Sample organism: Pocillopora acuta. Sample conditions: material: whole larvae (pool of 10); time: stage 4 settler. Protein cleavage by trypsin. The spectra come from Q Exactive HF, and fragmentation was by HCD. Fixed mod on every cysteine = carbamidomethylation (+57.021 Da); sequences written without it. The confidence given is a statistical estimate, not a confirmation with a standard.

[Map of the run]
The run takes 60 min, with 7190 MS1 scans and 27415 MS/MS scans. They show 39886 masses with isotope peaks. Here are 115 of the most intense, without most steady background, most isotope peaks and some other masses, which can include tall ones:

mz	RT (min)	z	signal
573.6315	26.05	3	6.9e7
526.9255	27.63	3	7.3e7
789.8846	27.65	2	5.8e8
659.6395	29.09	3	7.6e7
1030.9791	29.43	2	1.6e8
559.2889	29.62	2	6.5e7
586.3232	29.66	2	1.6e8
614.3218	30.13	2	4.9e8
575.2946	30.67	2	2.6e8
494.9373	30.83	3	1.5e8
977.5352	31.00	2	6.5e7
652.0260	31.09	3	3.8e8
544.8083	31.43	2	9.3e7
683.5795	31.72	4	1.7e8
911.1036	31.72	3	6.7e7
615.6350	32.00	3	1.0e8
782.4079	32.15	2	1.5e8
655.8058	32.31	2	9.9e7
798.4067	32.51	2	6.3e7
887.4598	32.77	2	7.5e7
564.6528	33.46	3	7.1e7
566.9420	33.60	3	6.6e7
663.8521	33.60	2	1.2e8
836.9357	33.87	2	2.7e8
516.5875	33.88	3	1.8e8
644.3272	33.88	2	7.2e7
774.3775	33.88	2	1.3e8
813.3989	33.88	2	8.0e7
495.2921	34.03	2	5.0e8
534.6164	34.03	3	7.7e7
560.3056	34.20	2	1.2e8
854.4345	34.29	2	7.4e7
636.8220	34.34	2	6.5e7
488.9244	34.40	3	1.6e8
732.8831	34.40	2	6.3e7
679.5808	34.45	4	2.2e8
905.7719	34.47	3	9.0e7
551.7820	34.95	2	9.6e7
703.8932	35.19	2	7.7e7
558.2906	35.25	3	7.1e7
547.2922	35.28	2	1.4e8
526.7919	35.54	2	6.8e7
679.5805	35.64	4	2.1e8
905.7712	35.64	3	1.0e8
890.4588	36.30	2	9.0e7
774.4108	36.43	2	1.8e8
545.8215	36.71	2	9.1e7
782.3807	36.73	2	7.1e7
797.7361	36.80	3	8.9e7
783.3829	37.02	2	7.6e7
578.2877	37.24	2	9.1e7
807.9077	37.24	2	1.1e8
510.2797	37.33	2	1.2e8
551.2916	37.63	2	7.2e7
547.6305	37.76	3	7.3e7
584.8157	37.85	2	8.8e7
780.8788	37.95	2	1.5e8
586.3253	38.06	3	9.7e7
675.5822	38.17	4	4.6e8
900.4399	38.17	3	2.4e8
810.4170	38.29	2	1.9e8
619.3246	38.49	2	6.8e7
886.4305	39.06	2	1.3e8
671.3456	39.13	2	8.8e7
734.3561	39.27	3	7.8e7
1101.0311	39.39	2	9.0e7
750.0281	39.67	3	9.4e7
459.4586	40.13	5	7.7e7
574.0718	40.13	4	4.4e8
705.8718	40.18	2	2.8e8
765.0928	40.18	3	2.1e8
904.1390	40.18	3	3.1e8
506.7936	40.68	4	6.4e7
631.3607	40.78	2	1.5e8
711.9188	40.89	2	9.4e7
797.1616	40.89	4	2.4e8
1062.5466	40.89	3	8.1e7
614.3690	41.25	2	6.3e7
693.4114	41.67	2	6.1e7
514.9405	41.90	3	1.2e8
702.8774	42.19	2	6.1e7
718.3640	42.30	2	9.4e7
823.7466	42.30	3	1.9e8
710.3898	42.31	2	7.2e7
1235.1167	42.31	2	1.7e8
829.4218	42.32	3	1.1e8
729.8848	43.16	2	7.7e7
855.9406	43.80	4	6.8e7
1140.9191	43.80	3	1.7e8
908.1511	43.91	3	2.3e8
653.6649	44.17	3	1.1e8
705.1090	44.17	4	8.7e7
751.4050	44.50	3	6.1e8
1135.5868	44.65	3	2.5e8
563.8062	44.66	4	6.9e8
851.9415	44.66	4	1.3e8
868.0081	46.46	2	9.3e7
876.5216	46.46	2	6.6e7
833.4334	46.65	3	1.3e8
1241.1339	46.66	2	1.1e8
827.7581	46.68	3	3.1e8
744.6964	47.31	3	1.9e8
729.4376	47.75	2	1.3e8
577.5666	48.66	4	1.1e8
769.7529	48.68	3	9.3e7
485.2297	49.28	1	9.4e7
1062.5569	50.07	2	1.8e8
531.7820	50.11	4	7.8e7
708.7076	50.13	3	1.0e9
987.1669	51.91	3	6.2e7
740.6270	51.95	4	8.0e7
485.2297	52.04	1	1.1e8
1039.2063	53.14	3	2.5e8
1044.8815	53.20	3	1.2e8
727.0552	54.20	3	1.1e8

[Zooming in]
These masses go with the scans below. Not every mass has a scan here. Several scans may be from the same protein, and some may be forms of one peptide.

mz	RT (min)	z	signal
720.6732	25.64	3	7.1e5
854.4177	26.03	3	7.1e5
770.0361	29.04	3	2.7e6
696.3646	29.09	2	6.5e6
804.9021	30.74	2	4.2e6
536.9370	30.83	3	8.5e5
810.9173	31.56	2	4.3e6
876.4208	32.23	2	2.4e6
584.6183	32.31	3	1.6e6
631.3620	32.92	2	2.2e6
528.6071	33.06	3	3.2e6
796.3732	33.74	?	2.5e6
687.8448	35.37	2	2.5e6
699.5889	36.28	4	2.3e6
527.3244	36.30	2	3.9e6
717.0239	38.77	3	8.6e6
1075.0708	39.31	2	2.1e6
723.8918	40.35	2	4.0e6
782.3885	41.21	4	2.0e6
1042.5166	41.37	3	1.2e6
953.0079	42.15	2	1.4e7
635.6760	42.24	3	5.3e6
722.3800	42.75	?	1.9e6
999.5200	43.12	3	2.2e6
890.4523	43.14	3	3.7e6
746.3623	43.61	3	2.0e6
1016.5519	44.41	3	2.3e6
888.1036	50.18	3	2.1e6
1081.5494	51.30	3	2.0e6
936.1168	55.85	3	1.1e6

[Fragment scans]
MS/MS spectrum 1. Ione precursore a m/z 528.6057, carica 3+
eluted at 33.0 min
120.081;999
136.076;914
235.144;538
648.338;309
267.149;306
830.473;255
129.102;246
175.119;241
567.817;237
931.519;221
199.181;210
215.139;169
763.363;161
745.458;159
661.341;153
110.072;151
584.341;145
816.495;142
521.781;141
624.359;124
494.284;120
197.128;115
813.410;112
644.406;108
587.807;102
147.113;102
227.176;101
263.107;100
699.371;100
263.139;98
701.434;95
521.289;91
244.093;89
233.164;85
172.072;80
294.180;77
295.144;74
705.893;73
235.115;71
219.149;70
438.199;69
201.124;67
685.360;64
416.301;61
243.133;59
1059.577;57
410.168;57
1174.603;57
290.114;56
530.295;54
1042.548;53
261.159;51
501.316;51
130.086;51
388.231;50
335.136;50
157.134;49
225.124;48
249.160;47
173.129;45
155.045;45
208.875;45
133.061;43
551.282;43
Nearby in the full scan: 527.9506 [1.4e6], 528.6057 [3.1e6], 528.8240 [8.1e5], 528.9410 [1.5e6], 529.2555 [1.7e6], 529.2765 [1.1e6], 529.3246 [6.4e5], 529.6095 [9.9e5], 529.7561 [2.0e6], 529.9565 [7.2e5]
Assignments: 120.08 [imm(F)], 136.08 [imm(Y)], 175.12 [y1], 199.18 [internal LL-CO], 227.18 [internal LL], 235.14 [a2], 244.09 [internal DQ], 263.14 [b2], 416.30 [y3], 521.29 [y9-H2O++], 521.78 [y9-NH3++], 530.30 [y9++], 587.81 [y10++], 644.41 [y5], 661.34 [y11++], 745.46 [y6], 816.50 [y7], 931.52 [y8], 1042.55 [y9-NH3], 1059.58 [y9], 1174.60 [y10]
Candidates, best first:
* YVFDQDATDLLKR | near certain, 99%

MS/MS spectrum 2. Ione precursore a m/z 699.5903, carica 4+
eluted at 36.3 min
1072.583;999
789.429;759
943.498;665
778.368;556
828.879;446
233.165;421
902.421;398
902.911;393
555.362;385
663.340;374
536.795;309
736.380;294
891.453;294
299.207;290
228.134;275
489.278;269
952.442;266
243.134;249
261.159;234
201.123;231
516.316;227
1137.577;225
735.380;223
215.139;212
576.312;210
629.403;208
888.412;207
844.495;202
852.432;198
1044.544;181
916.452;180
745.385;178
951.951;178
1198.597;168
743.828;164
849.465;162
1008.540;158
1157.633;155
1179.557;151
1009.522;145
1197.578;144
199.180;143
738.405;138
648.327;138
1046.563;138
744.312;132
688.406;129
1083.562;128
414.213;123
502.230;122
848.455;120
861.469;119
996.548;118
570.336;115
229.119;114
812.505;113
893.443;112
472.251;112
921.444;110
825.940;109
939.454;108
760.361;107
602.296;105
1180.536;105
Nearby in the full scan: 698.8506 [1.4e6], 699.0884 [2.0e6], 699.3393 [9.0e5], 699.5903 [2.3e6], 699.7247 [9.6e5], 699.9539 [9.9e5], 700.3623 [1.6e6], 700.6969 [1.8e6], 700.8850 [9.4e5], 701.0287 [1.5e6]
Assignments: 472.25 [y5-NH3], 489.28 [y5], 576.31 [y6], 663.34 [y7], 743.83 [b13++], 760.36 [y8-H2O], 778.37 [y8], 828.88 [b15++], 891.45 [y9], 902.42 [b16++], 951.95 [b17++], 1137.58 [y11]
Candidates, best first:
* SGPCDKECRPIADIGFVIDSSGSIGR selected as M+2 | very likely, 90%

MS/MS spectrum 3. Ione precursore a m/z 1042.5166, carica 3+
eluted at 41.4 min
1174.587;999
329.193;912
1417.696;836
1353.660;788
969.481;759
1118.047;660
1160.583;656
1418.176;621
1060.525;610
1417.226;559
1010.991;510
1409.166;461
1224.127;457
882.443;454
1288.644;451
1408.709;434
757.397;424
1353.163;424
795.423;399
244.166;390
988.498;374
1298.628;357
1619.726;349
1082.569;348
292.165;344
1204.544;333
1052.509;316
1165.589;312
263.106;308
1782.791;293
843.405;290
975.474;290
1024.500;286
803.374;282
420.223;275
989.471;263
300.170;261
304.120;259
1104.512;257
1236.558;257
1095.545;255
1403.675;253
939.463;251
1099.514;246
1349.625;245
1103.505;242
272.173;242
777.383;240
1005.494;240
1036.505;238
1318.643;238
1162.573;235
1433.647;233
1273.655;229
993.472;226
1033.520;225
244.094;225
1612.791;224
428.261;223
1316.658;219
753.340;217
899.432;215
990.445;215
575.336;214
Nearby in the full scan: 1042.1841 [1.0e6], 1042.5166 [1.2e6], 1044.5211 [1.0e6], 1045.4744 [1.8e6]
Assignments: 272.17 [y2], 292.17 [b2], 420.22 [b3], 757.40 [y12++], 777.38 [b6], 975.47 [y16++], 1005.49 [b8], 1010.99 [y17++], 1036.51 [precursor-NH3+++], 1060.53 [y18++], 1095.55 [y9], 1118.05 [y19++], 1165.59 [y20-H2O++], 1174.59 [y20++], 1224.13 [y21++], 1288.64 [y22++], 1353.16 [y23++], 1353.66 [y23++ isotope], 1418.18 [b24-H2O++]
Candidates, best first:
* YKQEEVLDVASYADYVRPYSFSELPR selected as M+1 | very likely, 90%

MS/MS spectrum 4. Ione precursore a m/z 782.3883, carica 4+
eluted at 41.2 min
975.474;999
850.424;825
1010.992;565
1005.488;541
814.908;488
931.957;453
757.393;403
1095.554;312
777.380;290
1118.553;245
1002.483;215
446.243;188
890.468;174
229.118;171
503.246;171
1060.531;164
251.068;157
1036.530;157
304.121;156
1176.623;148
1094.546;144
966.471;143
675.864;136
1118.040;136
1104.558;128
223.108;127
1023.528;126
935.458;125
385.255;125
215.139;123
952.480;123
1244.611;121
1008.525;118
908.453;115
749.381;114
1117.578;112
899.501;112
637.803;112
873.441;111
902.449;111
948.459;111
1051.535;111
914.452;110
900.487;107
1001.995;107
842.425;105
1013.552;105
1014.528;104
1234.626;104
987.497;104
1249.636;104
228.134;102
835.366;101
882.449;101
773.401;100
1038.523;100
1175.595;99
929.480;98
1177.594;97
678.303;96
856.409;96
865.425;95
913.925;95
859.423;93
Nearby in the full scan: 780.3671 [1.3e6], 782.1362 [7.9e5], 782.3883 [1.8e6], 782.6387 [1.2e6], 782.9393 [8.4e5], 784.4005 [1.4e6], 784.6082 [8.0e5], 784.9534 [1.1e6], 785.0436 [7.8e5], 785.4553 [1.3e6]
Assignments: 229.12 [internal EV], 385.26 [y3], 503.25 [b8++], 675.86 [y11++], 678.30 [b5], 749.38 [a6], 757.39 [y12++], 777.38 [b6], 814.91 [y13++], 850.42 [y14++], 859.42 [y22+++], 873.44 [b7-NH3], 890.47 [b7], 902.45 [y23+++], 931.96 [y15++], 966.47 [y16-H2O++], 975.47 [y16++], 1002.00 [y17-H2O++], 1002.48 [y17-NH3++], 1005.49 [b8], 1010.99 [y17++], 1060.53 [y18++], 1095.55 [y9], 1104.56 [b9], 1118.04 [y19++], 1175.60 [b10], 1234.63 [y10-NH3], 1244.61 [b11-H2O]
Candidates, best first:
* YKQEEVLDVASYADYVRPYSFSELPR selected as M+2 | near certain, 99%

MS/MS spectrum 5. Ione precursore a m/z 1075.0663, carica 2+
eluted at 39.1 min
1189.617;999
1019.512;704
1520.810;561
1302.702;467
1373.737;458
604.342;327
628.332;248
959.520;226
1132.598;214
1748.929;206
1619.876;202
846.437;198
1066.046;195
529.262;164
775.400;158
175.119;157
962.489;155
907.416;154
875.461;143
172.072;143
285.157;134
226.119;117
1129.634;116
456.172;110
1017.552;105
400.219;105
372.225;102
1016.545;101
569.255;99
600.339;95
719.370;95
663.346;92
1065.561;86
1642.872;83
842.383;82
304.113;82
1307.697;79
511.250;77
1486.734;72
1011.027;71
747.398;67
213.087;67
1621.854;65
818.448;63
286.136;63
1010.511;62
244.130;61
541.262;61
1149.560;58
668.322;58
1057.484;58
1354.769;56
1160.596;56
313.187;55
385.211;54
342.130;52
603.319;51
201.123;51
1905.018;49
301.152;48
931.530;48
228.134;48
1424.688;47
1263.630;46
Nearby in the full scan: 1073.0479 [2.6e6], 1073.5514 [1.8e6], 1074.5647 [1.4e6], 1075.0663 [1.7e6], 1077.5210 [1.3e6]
Assignments: 175.12 [y1], 226.12 [b2-H2O], 228.13 [internal GIG], 244.13 [b2], 301.15 [b3], 304.11 [internal DTS], 372.23 [a4], 385.21 [internal GVEV], 400.22 [b4], 511.25 [b5-H2O], 529.26 [b5], 600.34 [a6], 604.34 [y5], 628.33 [b6], 719.37 [y6], 775.40 [b7], 818.45 [a8], 846.44 [b8], 875.46 [y8], 931.53 [a9], 959.52 [b9], 962.49 [y9], 1016.55 [b10], 1017.55 [b10 isotope], 1019.51 [y10], 1065.56 [precursor-H2O++], 1129.63 [b11], 1132.60 [y11], 1189.62 [y12], 1302.70 [y13], 1373.74 [y14], 1520.81 [y15], 1619.88 [y16], 1748.93 [y17], 1905.02 [y19]
Candidates, best first:
* DKGVEVFALGIGSGVDTSQLR selected as M+1 | near certain, 99%

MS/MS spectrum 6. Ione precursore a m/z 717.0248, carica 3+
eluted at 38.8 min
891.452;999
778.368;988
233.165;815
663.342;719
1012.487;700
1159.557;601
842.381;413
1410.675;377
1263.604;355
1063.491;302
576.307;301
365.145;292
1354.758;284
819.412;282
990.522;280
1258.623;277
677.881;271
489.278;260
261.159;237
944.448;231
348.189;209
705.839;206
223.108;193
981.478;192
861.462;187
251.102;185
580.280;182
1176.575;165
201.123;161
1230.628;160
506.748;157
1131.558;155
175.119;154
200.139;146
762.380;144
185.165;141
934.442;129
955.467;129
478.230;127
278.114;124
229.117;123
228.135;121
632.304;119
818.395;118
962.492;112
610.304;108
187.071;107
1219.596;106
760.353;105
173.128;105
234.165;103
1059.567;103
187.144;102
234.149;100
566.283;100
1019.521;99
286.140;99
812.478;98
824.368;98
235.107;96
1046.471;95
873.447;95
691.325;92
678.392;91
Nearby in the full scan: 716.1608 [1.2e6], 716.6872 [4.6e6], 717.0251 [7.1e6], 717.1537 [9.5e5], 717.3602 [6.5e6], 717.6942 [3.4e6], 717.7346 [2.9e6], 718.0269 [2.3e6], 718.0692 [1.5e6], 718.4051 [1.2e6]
Assignments: 173.13 [internal SI-CO], 175.12 [y1], 187.07 [internal AD], 201.12 [internal SI], 229.12 [internal DI], 286.14 [internal DIG], 489.28 [y5], 506.75 [b9++], 576.31 [y6], 580.28 [b10++], 663.34 [y7], 760.35 [y8-H2O], 778.37 [y8], 824.37 [b7-H2O], 842.38 [b7], 873.45 [y9-H2O], 891.45 [y9], 955.47 [b8], 990.52 [y10], 1012.49 [b9], 1131.56 [a10], 1159.56 [b10], 1230.63 [a11], 1258.62 [b11]
Candidates, best first:
* ECRPIADIGFVIDSSGSIGR | near certain, 99%

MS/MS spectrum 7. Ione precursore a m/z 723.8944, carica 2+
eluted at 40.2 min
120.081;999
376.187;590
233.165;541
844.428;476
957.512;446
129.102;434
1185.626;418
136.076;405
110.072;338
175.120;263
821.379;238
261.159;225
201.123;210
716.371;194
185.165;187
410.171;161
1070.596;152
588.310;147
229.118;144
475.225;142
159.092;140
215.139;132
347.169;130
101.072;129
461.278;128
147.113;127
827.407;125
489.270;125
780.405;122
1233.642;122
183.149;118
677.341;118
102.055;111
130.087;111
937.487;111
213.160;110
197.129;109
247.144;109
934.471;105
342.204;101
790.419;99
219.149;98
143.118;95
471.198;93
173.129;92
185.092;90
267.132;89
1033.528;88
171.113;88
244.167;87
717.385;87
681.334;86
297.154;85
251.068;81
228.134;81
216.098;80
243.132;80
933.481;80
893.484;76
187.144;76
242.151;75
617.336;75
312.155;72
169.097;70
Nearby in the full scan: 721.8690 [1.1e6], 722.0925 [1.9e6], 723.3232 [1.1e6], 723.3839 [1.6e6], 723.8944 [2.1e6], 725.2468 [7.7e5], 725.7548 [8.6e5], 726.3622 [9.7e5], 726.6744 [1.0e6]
Assignments: 101.07 [imm(Q)], 120.08 [imm(F)], 175.12 [y1], 201.12 [internal ID-CO], 229.12 [internal ID], 233.17 [a2], 242.15 [internal IQ], 261.16 [b2], 342.20 [internal IDI], 347.17 [y3], 376.19 [b3], 461.28 [a4], 475.23 [y4], 489.27 [b4], 588.31 [y5], 716.37 [y6], 827.41 [y7-NH3], 844.43 [y7], 957.51 [y8], 1070.60 [y9], 1185.63 [y10]
Candidates, best first:
* FIDIIQQIQGDR selected as M+1 | near certain, 99%

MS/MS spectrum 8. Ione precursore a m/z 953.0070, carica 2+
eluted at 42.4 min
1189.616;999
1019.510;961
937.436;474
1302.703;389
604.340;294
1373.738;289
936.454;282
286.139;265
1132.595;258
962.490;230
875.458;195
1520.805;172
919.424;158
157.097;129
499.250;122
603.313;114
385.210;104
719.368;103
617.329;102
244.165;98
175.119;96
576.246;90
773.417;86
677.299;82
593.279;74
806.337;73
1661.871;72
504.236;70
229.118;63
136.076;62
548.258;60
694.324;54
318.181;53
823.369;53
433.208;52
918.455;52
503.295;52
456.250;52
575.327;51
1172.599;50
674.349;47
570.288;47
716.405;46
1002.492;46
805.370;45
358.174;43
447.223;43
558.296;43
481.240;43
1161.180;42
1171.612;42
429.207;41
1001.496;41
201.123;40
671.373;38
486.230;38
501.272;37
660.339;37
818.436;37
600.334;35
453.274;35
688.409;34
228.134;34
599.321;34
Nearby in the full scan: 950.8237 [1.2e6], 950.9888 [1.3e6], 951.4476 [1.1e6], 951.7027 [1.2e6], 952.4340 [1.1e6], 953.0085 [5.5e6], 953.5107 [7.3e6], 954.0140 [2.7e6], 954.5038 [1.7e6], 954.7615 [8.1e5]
Assignments: 157.10 [b2], 175.12 [y1], 201.12 [internal VE-CO], 228.13 [internal GIG], 229.12 [internal VE], 286.14 [b3], 318.18 [internal VFA], 385.21 [b4], 447.22 [internal EVFA], 503.30 [y4], 603.31 [b6], 604.34 [y5], 719.37 [y6], 773.42 [b8], 818.44 [y7], 875.46 [y8], 962.49 [y9], 1001.50 [y10-H2O], 1002.49 [y10-NH3], 1019.51 [y10], 1132.60 [y11], 1171.61 [y12-H2O], 1172.60 [y12-NH3], 1189.62 [y12], 1302.70 [y13], 1373.74 [y14], 1520.81 [y15]
Candidates, best first:
* GVEVFALGIGSGVDTSQLR | near certain, 99%

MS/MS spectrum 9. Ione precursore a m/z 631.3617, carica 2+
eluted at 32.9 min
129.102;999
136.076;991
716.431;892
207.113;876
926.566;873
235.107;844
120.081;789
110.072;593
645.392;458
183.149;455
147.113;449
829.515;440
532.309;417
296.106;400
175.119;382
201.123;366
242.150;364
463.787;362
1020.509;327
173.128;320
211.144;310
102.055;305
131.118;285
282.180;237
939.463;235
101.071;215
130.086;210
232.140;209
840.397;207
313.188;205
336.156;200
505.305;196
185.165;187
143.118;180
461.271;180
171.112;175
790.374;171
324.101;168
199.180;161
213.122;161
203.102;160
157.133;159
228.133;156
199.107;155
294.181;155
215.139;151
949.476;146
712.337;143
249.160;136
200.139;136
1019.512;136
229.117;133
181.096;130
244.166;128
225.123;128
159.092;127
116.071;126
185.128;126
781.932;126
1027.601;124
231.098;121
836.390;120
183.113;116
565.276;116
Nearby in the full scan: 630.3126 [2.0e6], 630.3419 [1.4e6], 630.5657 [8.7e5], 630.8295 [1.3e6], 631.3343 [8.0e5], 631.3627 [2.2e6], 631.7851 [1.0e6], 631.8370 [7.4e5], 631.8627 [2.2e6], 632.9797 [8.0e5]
Assignments: 129.10 [y1-H2O], 130.09 [y1-NH3], 136.08 [imm(Y)], 147.11 [y1], 207.11 [a2], 228.13 [internal AGV], 235.11 [b2], 282.18 [internal PLA], 336.16 [b3], 461.27 [y5], 463.79 [y10++], 505.31 [y11-H2O++], 532.31 [y6], 645.39 [y7], 716.43 [y8], 829.52 [y9], 926.57 [y10]
Candidates, best first:
* AYTPLAIASAGVK | near certain, 99%

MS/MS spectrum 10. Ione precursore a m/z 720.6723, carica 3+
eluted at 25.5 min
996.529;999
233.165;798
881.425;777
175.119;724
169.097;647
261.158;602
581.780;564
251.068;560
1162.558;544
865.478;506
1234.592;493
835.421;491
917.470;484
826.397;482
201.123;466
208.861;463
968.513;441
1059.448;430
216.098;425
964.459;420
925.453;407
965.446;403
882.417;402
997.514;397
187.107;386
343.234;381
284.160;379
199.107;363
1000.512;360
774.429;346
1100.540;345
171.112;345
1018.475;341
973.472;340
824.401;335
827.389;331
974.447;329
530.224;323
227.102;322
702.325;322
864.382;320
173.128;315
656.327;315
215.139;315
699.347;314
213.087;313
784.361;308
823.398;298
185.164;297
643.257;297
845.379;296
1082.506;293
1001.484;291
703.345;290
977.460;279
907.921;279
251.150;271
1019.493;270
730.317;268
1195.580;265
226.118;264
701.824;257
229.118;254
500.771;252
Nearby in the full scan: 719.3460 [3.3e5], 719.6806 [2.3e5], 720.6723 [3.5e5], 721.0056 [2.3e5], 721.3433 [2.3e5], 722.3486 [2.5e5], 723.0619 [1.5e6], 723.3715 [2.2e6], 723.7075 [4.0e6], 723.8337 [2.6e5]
Assignments: 343.23 [y3], 530.22 [y9++], 656.33 [b13++], 907.92 [y16++], 1059.45 [y9]
Candidates, best first:
* GTSVNSLRDGLPNCDDDPVK selected as M+1 | toss-up, 55%
* something else | toss-up, 45%

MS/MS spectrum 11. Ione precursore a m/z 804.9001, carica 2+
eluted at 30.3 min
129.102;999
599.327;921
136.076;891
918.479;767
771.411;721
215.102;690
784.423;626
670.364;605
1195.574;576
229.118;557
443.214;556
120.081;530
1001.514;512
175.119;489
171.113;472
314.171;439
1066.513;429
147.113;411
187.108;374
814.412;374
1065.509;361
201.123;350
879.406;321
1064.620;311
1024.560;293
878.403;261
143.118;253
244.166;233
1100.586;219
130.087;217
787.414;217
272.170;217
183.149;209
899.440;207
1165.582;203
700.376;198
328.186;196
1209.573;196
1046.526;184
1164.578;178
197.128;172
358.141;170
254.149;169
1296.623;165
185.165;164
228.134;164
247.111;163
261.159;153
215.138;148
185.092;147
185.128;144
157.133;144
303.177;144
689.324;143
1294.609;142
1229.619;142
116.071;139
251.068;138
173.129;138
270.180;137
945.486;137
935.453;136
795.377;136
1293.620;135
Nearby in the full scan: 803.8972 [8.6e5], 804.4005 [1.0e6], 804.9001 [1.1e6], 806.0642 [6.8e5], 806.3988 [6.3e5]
Assignments: 120.08 [imm(F)], 136.08 [imm(Y)], 157.13 [a2], 175.12 [y1], 185.13 [b2], 272.17 [y2], 935.45 [y8], 1195.57 [y10], 1296.62 [y11]
Candidates, best first:
* ALQTPYSSDQFVPR | very likely, 85%
* something else | long shot, 15%
Likely co-fragmented peptide: VAVEYFDPSPEVQK, charge 2, m/z 804.40; its peaks: 147.11 [y1], 171.11 [b2], 270.18 [b3], 784.42 [y7], 899.44 [y8], 1209.57 [y10]

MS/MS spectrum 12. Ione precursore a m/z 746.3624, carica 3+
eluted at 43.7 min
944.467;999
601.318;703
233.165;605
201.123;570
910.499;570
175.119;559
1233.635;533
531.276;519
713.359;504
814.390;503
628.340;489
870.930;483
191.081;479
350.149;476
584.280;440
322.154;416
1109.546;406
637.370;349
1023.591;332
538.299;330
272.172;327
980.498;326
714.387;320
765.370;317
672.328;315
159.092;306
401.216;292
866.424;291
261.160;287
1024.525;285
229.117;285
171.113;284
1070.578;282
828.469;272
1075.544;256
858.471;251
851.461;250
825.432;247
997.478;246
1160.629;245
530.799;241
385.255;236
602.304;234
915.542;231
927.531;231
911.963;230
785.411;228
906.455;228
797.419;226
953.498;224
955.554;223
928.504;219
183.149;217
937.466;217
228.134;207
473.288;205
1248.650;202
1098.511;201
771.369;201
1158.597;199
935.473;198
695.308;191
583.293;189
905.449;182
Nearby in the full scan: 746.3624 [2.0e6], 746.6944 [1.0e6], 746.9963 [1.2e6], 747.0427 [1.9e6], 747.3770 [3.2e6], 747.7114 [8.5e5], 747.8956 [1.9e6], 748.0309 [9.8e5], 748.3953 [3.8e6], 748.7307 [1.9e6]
Assignments: 159.09 [imm(W)], 175.12 [y1], 272.17 [y2], 322.15 [a2], 350.15 [b2], 473.29 [y7++], 530.80 [y8++], 713.36 [y11++], 814.39 [y13++], 870.93 [y14++], 944.47 [y15++], 1158.60 [y9-NH3]
Candidates, best first:
* YWFLSDSYDDLQYIRPR | near certain, 99%

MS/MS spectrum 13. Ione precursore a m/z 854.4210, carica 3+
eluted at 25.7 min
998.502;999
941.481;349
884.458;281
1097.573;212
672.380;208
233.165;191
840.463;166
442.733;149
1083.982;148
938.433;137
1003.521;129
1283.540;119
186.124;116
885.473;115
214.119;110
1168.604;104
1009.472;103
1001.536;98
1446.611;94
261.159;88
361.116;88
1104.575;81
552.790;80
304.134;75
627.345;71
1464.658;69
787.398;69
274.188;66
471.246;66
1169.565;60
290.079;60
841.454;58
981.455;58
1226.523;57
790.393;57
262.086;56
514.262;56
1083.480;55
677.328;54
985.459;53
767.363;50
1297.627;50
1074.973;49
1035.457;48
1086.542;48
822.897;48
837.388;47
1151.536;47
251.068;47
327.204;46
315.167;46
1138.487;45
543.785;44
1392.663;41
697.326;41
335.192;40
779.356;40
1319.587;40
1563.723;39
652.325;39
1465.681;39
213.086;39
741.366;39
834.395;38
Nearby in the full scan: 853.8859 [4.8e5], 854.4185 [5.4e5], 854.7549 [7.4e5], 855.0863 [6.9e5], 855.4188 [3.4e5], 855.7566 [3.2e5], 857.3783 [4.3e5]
Assignments: 186.12 [a2], 213.09 [internal PD], 214.12 [b2], 262.09 [internal TC], 274.19 [y2], 290.08 [internal CE], 327.20 [b3], 361.12 [internal CEA], 442.73 [y8++], 471.25 [y9++], 543.79 [b11-H2O++], 552.79 [b11++], 627.35 [b6], 672.38 [y6], 697.33 [b13++], 787.40 [y7], 840.46 [b9], 884.46 [y8], 941.48 [y9], 998.50 [y10], 1003.52 [b10], 1086.54 [b11-H2O], 1097.57 [y11], 1104.58 [b11], 1168.60 [y12], 1464.66 [b14], 1563.72 [b15]
Candidates, best first:
* NVLKGDGGVYTCEAVGGPDGNQVVR | near certain, 99%

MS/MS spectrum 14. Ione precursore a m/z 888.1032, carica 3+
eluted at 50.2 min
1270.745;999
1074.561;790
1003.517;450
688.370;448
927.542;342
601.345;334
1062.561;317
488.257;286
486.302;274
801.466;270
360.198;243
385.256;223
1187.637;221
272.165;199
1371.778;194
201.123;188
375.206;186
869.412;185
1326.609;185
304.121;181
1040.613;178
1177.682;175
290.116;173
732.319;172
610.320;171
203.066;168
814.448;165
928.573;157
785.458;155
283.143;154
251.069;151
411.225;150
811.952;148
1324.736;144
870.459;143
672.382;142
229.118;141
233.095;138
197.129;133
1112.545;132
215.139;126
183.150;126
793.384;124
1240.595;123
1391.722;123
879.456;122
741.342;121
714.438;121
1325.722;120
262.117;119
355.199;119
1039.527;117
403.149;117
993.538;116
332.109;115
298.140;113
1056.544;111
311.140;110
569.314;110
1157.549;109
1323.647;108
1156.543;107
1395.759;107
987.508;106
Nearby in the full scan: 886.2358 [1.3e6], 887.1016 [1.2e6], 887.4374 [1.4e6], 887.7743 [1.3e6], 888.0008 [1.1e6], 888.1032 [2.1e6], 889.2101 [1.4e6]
Assignments: 283.14 [a2], 311.14 [b2], 360.20 [y3], 488.26 [y4], 601.35 [y5], 714.44 [y6], 732.32 [internal PDYQID], 801.47 [y7], 1003.52 [y9], 1056.54 [y10-H2O], 1074.56 [y10], 1187.64 [y11], 1240.60 [y22-NH3++], 1326.61 [b11], 1391.72 [y13]
Candidates, best first:
* YFNPDYQIDLGFIADSSLLQGQR selected as M+2 | likely, 80%
* YFN(+0.98)PDYQIDLGFIADSSLLQGQR selected as M+1 | long shot, 15%

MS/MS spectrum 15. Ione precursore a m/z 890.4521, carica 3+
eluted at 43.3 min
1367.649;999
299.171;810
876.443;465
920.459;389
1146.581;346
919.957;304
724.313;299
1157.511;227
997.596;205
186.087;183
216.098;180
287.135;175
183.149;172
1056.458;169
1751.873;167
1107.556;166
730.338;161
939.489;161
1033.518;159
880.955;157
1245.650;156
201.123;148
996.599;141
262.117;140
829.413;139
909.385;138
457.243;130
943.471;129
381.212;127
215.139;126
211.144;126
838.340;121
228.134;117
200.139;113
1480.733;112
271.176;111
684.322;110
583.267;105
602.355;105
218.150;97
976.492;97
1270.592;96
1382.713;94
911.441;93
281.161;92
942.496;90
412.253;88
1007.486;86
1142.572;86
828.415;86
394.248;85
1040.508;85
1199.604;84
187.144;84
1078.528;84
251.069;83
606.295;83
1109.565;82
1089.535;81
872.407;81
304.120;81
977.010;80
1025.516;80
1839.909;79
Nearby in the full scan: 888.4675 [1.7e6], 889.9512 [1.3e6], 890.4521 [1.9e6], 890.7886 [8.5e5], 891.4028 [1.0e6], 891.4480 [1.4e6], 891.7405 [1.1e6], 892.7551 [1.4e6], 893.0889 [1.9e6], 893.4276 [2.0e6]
Assignments: 200.14 [y2-H2O], 201.12 [y2-NH3], 218.15 [y2], 287.14 [internal TNA], 381.21 [y3], 457.24 [b5], 583.27 [y5], 606.30 [internal PGNTHV], 730.34 [y6], 829.41 [y7], 876.44 [y16++], 911.44 [y17-NH3++], 919.96 [y17++], 920.46 [y17++ isotope], 942.50 [y8], 976.49 [y18++], 1033.52 [y19++], 1142.57 [y21++], 1146.58 [y10], 1199.60 [y22++], 1245.65 [y11], 1270.59 [b13-NH3], 1382.71 [y12], 1751.87 [y16]
Candidates, best first:
* AVTNAFNISPGNTHVGFIVFSDYAK | near certain, 99%

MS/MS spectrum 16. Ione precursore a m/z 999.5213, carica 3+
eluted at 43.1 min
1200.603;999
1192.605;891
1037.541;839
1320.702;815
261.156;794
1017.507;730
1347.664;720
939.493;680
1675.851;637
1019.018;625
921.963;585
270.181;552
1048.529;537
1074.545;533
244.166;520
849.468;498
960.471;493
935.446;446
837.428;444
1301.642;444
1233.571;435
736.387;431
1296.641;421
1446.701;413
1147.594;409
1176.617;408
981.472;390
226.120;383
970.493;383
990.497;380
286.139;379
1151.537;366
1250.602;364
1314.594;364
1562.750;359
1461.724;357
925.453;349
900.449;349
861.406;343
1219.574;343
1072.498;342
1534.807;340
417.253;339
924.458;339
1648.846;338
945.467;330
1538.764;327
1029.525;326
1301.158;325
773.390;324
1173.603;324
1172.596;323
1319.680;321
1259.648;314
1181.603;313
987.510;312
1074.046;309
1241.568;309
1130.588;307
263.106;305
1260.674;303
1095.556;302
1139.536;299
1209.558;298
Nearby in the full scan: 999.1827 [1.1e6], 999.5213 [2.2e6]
Assignments: 261.16 [y2], 736.39 [y7], 837.43 [b7], 849.47 [y8], 924.46 [b8], 925.45 [b8 isotope], 1017.51 [b17++], 1037.54 [b9], 1074.05 [b18++], 1074.55 [b18++ isotope], 1130.59 [b19++], 1172.60 [b20-NH3++], 1192.61 [y11], 1200.60 [b10], 1259.65 [y22++], 1319.68 [a11], 1320.70 [y12], 1347.66 [b11], 1461.72 [b12], 1562.75 [b13], 1675.85 [b14]
Candidates, best first:
* FSSRPYVSLYFNTIKDDILTSSTVNK selected as M+1 | near certain, 99%

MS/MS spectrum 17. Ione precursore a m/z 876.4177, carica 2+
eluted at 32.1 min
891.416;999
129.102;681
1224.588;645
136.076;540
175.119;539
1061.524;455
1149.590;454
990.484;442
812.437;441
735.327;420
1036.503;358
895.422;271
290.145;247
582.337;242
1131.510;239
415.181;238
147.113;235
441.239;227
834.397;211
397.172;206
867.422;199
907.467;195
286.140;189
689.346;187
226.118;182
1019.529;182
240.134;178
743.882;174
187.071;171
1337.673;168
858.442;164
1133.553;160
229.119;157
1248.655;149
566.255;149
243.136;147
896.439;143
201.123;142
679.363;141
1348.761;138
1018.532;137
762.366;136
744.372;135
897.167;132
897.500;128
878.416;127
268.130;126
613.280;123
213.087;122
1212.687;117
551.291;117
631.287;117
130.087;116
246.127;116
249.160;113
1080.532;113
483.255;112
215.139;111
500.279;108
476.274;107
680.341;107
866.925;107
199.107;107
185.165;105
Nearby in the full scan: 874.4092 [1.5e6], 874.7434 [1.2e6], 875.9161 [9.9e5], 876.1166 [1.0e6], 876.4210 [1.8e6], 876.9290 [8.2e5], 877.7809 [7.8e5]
Assignments: 136.08 [imm(Y)], 175.12 [y1], 187.07 [b2], 201.12 [internal VE-CO], 215.14 [internal EI-CO], 229.12 [internal VE], 243.14 [internal EI], 268.13 [b3-H2O], 286.14 [b3], 290.15 [y2], 397.17 [b4-H2O], 415.18 [b4], 735.33 [y7], 762.37 [b7], 834.40 [y8], 867.42 [precursor-H2O++], 891.42 [y9], 990.48 [y10], 1061.52 [y11], 1224.59 [y12], 1337.67 [y13]
Candidates, best first:
* EGVEIYAVGVGSSVDDR | very likely, 90%

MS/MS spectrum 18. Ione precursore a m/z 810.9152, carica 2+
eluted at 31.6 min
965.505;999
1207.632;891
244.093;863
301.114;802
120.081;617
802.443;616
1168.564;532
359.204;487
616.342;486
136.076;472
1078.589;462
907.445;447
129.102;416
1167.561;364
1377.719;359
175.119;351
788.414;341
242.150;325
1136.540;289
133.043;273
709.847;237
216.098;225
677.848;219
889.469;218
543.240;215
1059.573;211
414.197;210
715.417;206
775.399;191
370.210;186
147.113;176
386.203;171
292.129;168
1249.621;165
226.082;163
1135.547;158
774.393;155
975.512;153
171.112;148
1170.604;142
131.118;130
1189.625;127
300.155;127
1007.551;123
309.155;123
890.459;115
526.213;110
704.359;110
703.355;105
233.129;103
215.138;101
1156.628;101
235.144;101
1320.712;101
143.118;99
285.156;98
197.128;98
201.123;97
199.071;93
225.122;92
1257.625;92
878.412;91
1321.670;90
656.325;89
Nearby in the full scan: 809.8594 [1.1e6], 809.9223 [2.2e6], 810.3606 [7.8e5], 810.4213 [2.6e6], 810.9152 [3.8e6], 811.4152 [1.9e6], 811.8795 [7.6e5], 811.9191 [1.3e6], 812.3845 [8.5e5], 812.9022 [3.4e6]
Assignments: 136.08 [imm(Y)], 143.12 [internal GI-CO], 171.11 [internal GI], 175.12 [y1], 197.13 [internal VP], 201.12 [internal TV], 216.10 [a2], 226.08 [b2-H2O], 244.09 [b2], 300.16 [internal EGI], 301.11 [b3], 359.20 [y3], 386.20 [a4], 414.20 [b4], 526.21 [b5-NH3], 543.24 [b5], 616.34 [y6], 656.33 [b6], 802.44 [y8], 965.51 [y9], 1078.59 [y10], 1189.63 [y11-H2O], 1207.63 [y11], 1320.71 [y12]
Candidates, best first:
* NEGIEIYSVGTVPSR | near certain, 99%

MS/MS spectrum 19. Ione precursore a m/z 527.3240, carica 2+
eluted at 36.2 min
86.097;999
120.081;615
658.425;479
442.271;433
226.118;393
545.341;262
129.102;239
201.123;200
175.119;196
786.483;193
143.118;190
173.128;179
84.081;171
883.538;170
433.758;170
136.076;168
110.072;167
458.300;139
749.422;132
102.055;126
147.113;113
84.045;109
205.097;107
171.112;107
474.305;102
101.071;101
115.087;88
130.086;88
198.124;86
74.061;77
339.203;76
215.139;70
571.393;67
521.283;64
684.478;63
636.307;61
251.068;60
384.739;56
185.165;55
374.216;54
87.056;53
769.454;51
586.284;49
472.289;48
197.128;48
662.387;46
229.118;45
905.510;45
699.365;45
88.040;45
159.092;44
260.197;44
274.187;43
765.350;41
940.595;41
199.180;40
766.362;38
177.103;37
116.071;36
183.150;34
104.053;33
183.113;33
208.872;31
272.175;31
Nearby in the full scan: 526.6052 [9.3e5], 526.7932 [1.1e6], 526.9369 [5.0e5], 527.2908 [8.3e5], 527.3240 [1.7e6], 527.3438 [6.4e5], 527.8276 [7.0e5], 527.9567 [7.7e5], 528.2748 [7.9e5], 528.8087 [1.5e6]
Assignments: 84.05 [imm(Q-NH3)], 86.10 [imm(L/I)], 101.07 [imm(Q)], 143.12 [a2], 171.11 [b2], 173.13 [internal SI-CO], 175.12 [y1], 183.11 [internal SI-H2O], 198.12 [internal PQ-CO], 201.12 [internal SI], 226.12 [internal PQ], 274.19 [y2], 339.20 [internal LPQ], 384.74 [y7-H2O++], 433.76 [y8-NH3++], 442.27 [y8++], 474.31 [y4], 545.34 [y5], 658.43 [y6], 769.45 [y7-NH3], 786.48 [y7], 883.54 [y8]
Candidates, best first:
* GLPQLASIVR | near certain, 99%
Likely co-fragmented peptide: FGVSGFPTLK, charge 2, m/z 526.79; its peaks: 147.11 [y1], 205.10 [b2], 260.20 [y2], 458.30 [y4], 662.39 [y6], 749.42 [y7], 905.51 [y9]

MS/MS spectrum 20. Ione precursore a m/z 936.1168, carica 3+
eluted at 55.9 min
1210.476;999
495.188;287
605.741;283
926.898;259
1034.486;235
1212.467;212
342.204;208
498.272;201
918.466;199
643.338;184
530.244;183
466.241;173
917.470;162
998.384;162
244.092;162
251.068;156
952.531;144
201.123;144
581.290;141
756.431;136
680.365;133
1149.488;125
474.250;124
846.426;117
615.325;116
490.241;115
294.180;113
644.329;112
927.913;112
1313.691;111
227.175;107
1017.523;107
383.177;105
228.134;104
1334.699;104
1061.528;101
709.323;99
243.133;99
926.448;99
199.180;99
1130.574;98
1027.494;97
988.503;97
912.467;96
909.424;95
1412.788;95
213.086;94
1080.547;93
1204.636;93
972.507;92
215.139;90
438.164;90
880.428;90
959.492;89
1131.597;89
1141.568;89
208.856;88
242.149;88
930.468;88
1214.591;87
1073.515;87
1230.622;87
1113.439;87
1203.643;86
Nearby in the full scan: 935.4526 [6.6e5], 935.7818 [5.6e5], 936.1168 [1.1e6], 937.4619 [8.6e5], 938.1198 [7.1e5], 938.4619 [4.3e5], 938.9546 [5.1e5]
Assignments: 199.18 [a2], 227.18 [b2], 294.18 [internal PVP], 342.20 [b3], 466.24 [y4], 498.27 [internal PGFPV], 530.24 [internal PPGMF], 605.74 [y10++], 709.32 [y6], 756.43 [b7], 926.90 [y16++], 952.53 [b9], 998.38 [y8], 1113.44 [y9], 1210.48 [y10], 1334.70 [b13]
Candidates, best first:
* ILDLPGFPVPPGMFIPDCEQDGSFR selected as M+2 | very likely, 90%

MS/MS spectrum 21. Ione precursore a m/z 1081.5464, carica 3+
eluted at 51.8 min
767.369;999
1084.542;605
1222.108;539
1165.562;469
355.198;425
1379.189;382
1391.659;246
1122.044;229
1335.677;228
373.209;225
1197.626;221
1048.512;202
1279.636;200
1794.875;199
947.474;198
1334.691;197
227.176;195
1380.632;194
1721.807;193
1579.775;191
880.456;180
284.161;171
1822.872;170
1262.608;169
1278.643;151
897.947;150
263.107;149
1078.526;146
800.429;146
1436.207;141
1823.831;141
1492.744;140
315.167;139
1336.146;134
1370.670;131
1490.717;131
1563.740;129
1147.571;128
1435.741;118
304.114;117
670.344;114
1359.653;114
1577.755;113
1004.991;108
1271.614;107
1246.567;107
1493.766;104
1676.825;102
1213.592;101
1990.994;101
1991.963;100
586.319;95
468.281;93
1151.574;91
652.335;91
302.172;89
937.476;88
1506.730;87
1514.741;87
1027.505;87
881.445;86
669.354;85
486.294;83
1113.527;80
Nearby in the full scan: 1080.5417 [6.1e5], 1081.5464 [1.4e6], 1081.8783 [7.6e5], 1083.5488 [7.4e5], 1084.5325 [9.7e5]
Assignments: 227.18 [internal IL], 284.16 [b3-H2O], 302.17 [b3], 315.17 [internal ISN], 355.20 [b4-H2O], 373.21 [b4], 468.28 [b5-H2O], 486.29 [b5], 669.35 [b7-H2O], 670.34 [b7-NH3], 767.37 [y7], 880.46 [y8], 897.95 [y17++], 947.47 [y18++], 1004.99 [y19++], 1027.51 [y9], 1078.53 [y20++], 1084.54 [y10], 1113.53 [y21-NH3++], 1122.04 [y21++], 1165.56 [y22++], 1197.63 [y11], 1213.59 [y23-NH3++], 1222.11 [y23++], 1278.64 [y24++], 1334.69 [y12], 1335.68 [y25++], 1370.67 [y26-NH3++], 1379.19 [y26++], 1435.74 [y13], 1490.72 [b29-NH3++], 1492.74 [y14], 1514.74 [y29++], 1579.78 [y15], 1794.88 [y17], 1990.99 [y19-H2O], 1991.96 [y19-NH3]
Candidates, best first:
* TLSAISNILSSFDVSQSGTHIGFIPYSSSAR | near certain, 99%

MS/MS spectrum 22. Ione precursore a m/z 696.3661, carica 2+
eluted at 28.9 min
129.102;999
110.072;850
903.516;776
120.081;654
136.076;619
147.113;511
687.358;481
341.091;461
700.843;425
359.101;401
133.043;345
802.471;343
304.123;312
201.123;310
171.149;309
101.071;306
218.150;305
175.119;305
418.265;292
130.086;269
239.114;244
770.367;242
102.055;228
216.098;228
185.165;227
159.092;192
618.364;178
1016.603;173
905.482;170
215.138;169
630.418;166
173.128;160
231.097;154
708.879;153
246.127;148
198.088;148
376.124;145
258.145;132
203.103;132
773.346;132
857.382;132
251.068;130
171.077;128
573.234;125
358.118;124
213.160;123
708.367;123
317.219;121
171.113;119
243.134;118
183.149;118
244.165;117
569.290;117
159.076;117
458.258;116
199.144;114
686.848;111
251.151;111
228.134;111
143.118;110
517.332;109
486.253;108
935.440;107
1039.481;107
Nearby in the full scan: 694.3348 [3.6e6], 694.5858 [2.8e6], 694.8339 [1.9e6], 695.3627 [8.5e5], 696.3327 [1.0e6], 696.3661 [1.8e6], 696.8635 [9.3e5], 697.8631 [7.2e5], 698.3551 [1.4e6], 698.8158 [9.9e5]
Assignments: 101.07 [a1], 129.10 [y1-H2O], 130.09 [y1-NH3], 133.04 [imm(C(cam))], 147.11 [y1], 198.09 [b2-H2O], 201.12 [y2-NH3], 216.10 [b2], 218.15 [y2], 317.22 [y3], 358.12 [b3-H2O], 359.10 [b3-NH3], 376.12 [b3], 418.27 [y4], 517.33 [y5], 573.23 [b5-NH3], 630.42 [y6], 687.36 [precursor-H2O++], 802.47 [y8], 857.38 [b8-H2O], 903.52 [y9], 1016.60 [y10]
Candidates, best first:
* QSCITGDLVTVAK | near certain, 99%

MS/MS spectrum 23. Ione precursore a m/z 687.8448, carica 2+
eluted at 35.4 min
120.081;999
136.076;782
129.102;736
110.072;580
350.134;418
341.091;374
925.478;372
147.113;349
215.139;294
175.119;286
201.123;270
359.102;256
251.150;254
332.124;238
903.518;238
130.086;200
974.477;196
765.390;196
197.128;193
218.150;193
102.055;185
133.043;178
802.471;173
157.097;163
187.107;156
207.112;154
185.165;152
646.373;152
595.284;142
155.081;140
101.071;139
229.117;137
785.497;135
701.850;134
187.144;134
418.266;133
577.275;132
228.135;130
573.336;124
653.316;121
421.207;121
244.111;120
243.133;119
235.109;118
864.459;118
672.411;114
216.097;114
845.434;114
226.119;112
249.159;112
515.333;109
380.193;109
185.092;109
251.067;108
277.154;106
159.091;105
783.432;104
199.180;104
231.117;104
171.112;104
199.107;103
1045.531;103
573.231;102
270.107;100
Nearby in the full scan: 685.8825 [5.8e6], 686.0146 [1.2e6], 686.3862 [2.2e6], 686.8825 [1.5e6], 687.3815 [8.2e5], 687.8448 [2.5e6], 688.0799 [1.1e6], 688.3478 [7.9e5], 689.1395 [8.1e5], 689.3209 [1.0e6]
Against scan 22, this peptide measures about 17.04 Da lighter. Shared peaks include that scan's y1, y2, y4, y8 and y9.
Assignments: 101.07 [imm(Q)], 129.10 [y1-H2O], 130.09 [y1-NH3], 133.04 [imm(C(cam))], 147.11 [y1], 201.12 [y2-NH3], 218.15 [y2], 341.09 [b3-H2O], 359.10 [b3], 418.27 [y4], 573.23 [b5], 802.47 [y8], 903.52 [y9]
Candidates, best first:
* (-17.03)-QSCITGDLVTVAK | very likely, 90%

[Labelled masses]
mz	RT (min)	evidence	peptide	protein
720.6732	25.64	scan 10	GTSVNSLRDGLPNCDDDPVK selected as M+1 (uncertain)	Uncharacterized protein (A0A3M6URF6), if the peptide is right
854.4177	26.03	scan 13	NVLKGDGGVYTCEAVGGPDGNQVVR	Uncharacterized protein (A0A3M6URF6)
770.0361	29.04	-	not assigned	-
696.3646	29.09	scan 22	QSCITGDLVTVAK	a variant or close relative of Uncharacterized protein (A0A3M6URF6)
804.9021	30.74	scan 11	ALQTPYSSDQFVPR	Uncharacterized protein (A0A3M6URF6)
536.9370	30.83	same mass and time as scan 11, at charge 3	ALQTPYSSDQFVPR	Uncharacterized protein (A0A3M6URF6)
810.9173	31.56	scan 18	NEGIEIYSVGTVPSR	Uncharacterized protein (A0A3M6URF6)
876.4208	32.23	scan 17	EGVEIYAVGVGSSVDDR	Uncharacterized protein (A0A3M6URF6)
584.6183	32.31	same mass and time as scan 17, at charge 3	EGVEIYAVGVGSSVDDR	Uncharacterized protein (A0A3M6URF6)
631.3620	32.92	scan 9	AYTPLAIASAGVK	a variant or close relative of Uncharacterized protein (A0A3M6URF6)
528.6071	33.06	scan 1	YVFDQDATDLLKR	Uncharacterized protein (A0A3M6URF6)
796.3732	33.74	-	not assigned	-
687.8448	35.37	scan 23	(-17.03)-QSCITGDLVTVAK	a variant or close relative of Uncharacterized protein (A0A3M6URF6)
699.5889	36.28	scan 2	SGPCDKECRPIADIGFVIDSSGSIGR selected as M+2	a variant or close relative of Uncharacterized protein (A0A3M6URF6)
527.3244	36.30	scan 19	GLPQLASIVR	Uncharacterized protein (A0A3M6URF6)
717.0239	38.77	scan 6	ECRPIADIGFVIDSSGSIGR	a variant or close relative of Uncharacterized protein (A0A3M6URF6)
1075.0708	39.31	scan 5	DKGVEVFALGIGSGVDTSQLR selected as M+1	a variant or close relative of Uncharacterized protein (A0A3M6URF6)
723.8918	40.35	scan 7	FIDIIQQIQGDR selected as M+1	Uncharacterized protein (A0A3M6URF6)
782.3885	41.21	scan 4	YKQEEVLDVASYADYVRPYSFSELPR selected as M+2	Uncharacterized protein (A0A3M6URF6)
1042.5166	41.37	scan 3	YKQEEVLDVASYADYVRPYSFSELPR selected as M+1	Uncharacterized protein (A0A3M6URF6)
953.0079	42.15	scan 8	GVEVFALGIGSGVDTSQLR	a variant or close relative of Uncharacterized protein (A0A3M6URF6)
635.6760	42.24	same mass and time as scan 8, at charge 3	GVEVFALGIGSGVDTSQLR	a variant or close relative of Uncharacterized protein (A0A3M6URF6)
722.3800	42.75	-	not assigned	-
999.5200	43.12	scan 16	FSSRPYVSLYFNTIKDDILTSSTVNK selected as M+1	Uncharacterized protein (A0A3M6URF6)
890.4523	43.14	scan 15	AVTNAFNISPGNTHVGFIVFSDYAK	Uncharacterized protein (A0A3M6URF6)
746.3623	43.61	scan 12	YWFLSDSYDDLQYIRPR	Uncharacterized protein (A0A3M6URF6)
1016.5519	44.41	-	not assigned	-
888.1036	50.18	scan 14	YFNPDYQIDLGFIADSSLLQGQR selected as M+2 (uncertain)	Uncharacterized protein (A0A3M6URF6)
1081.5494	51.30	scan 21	TLSAISNILSSFDVSQSGTHIGFIPYSSSAR	Uncharacterized protein (A0A3M6URF6)
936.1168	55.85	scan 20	ILDLPGFPVPPGMFIPDCEQDGSFR selected as M+2	Uncharacterized protein (A0A3M6URF6)

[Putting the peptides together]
- Scans 1, 2, 3, 4, 5, 6, 7, 8, 9, 11, 12, 13, 14, 15, 16, 17, 18, 19, 20, 21, 22 and 23: 20 peptides of Uncharacterized protein (pdam_00011689, A0A3M6URF6, Pocillopora damicornis) or of its close relatives. Scan 10 may belong here too.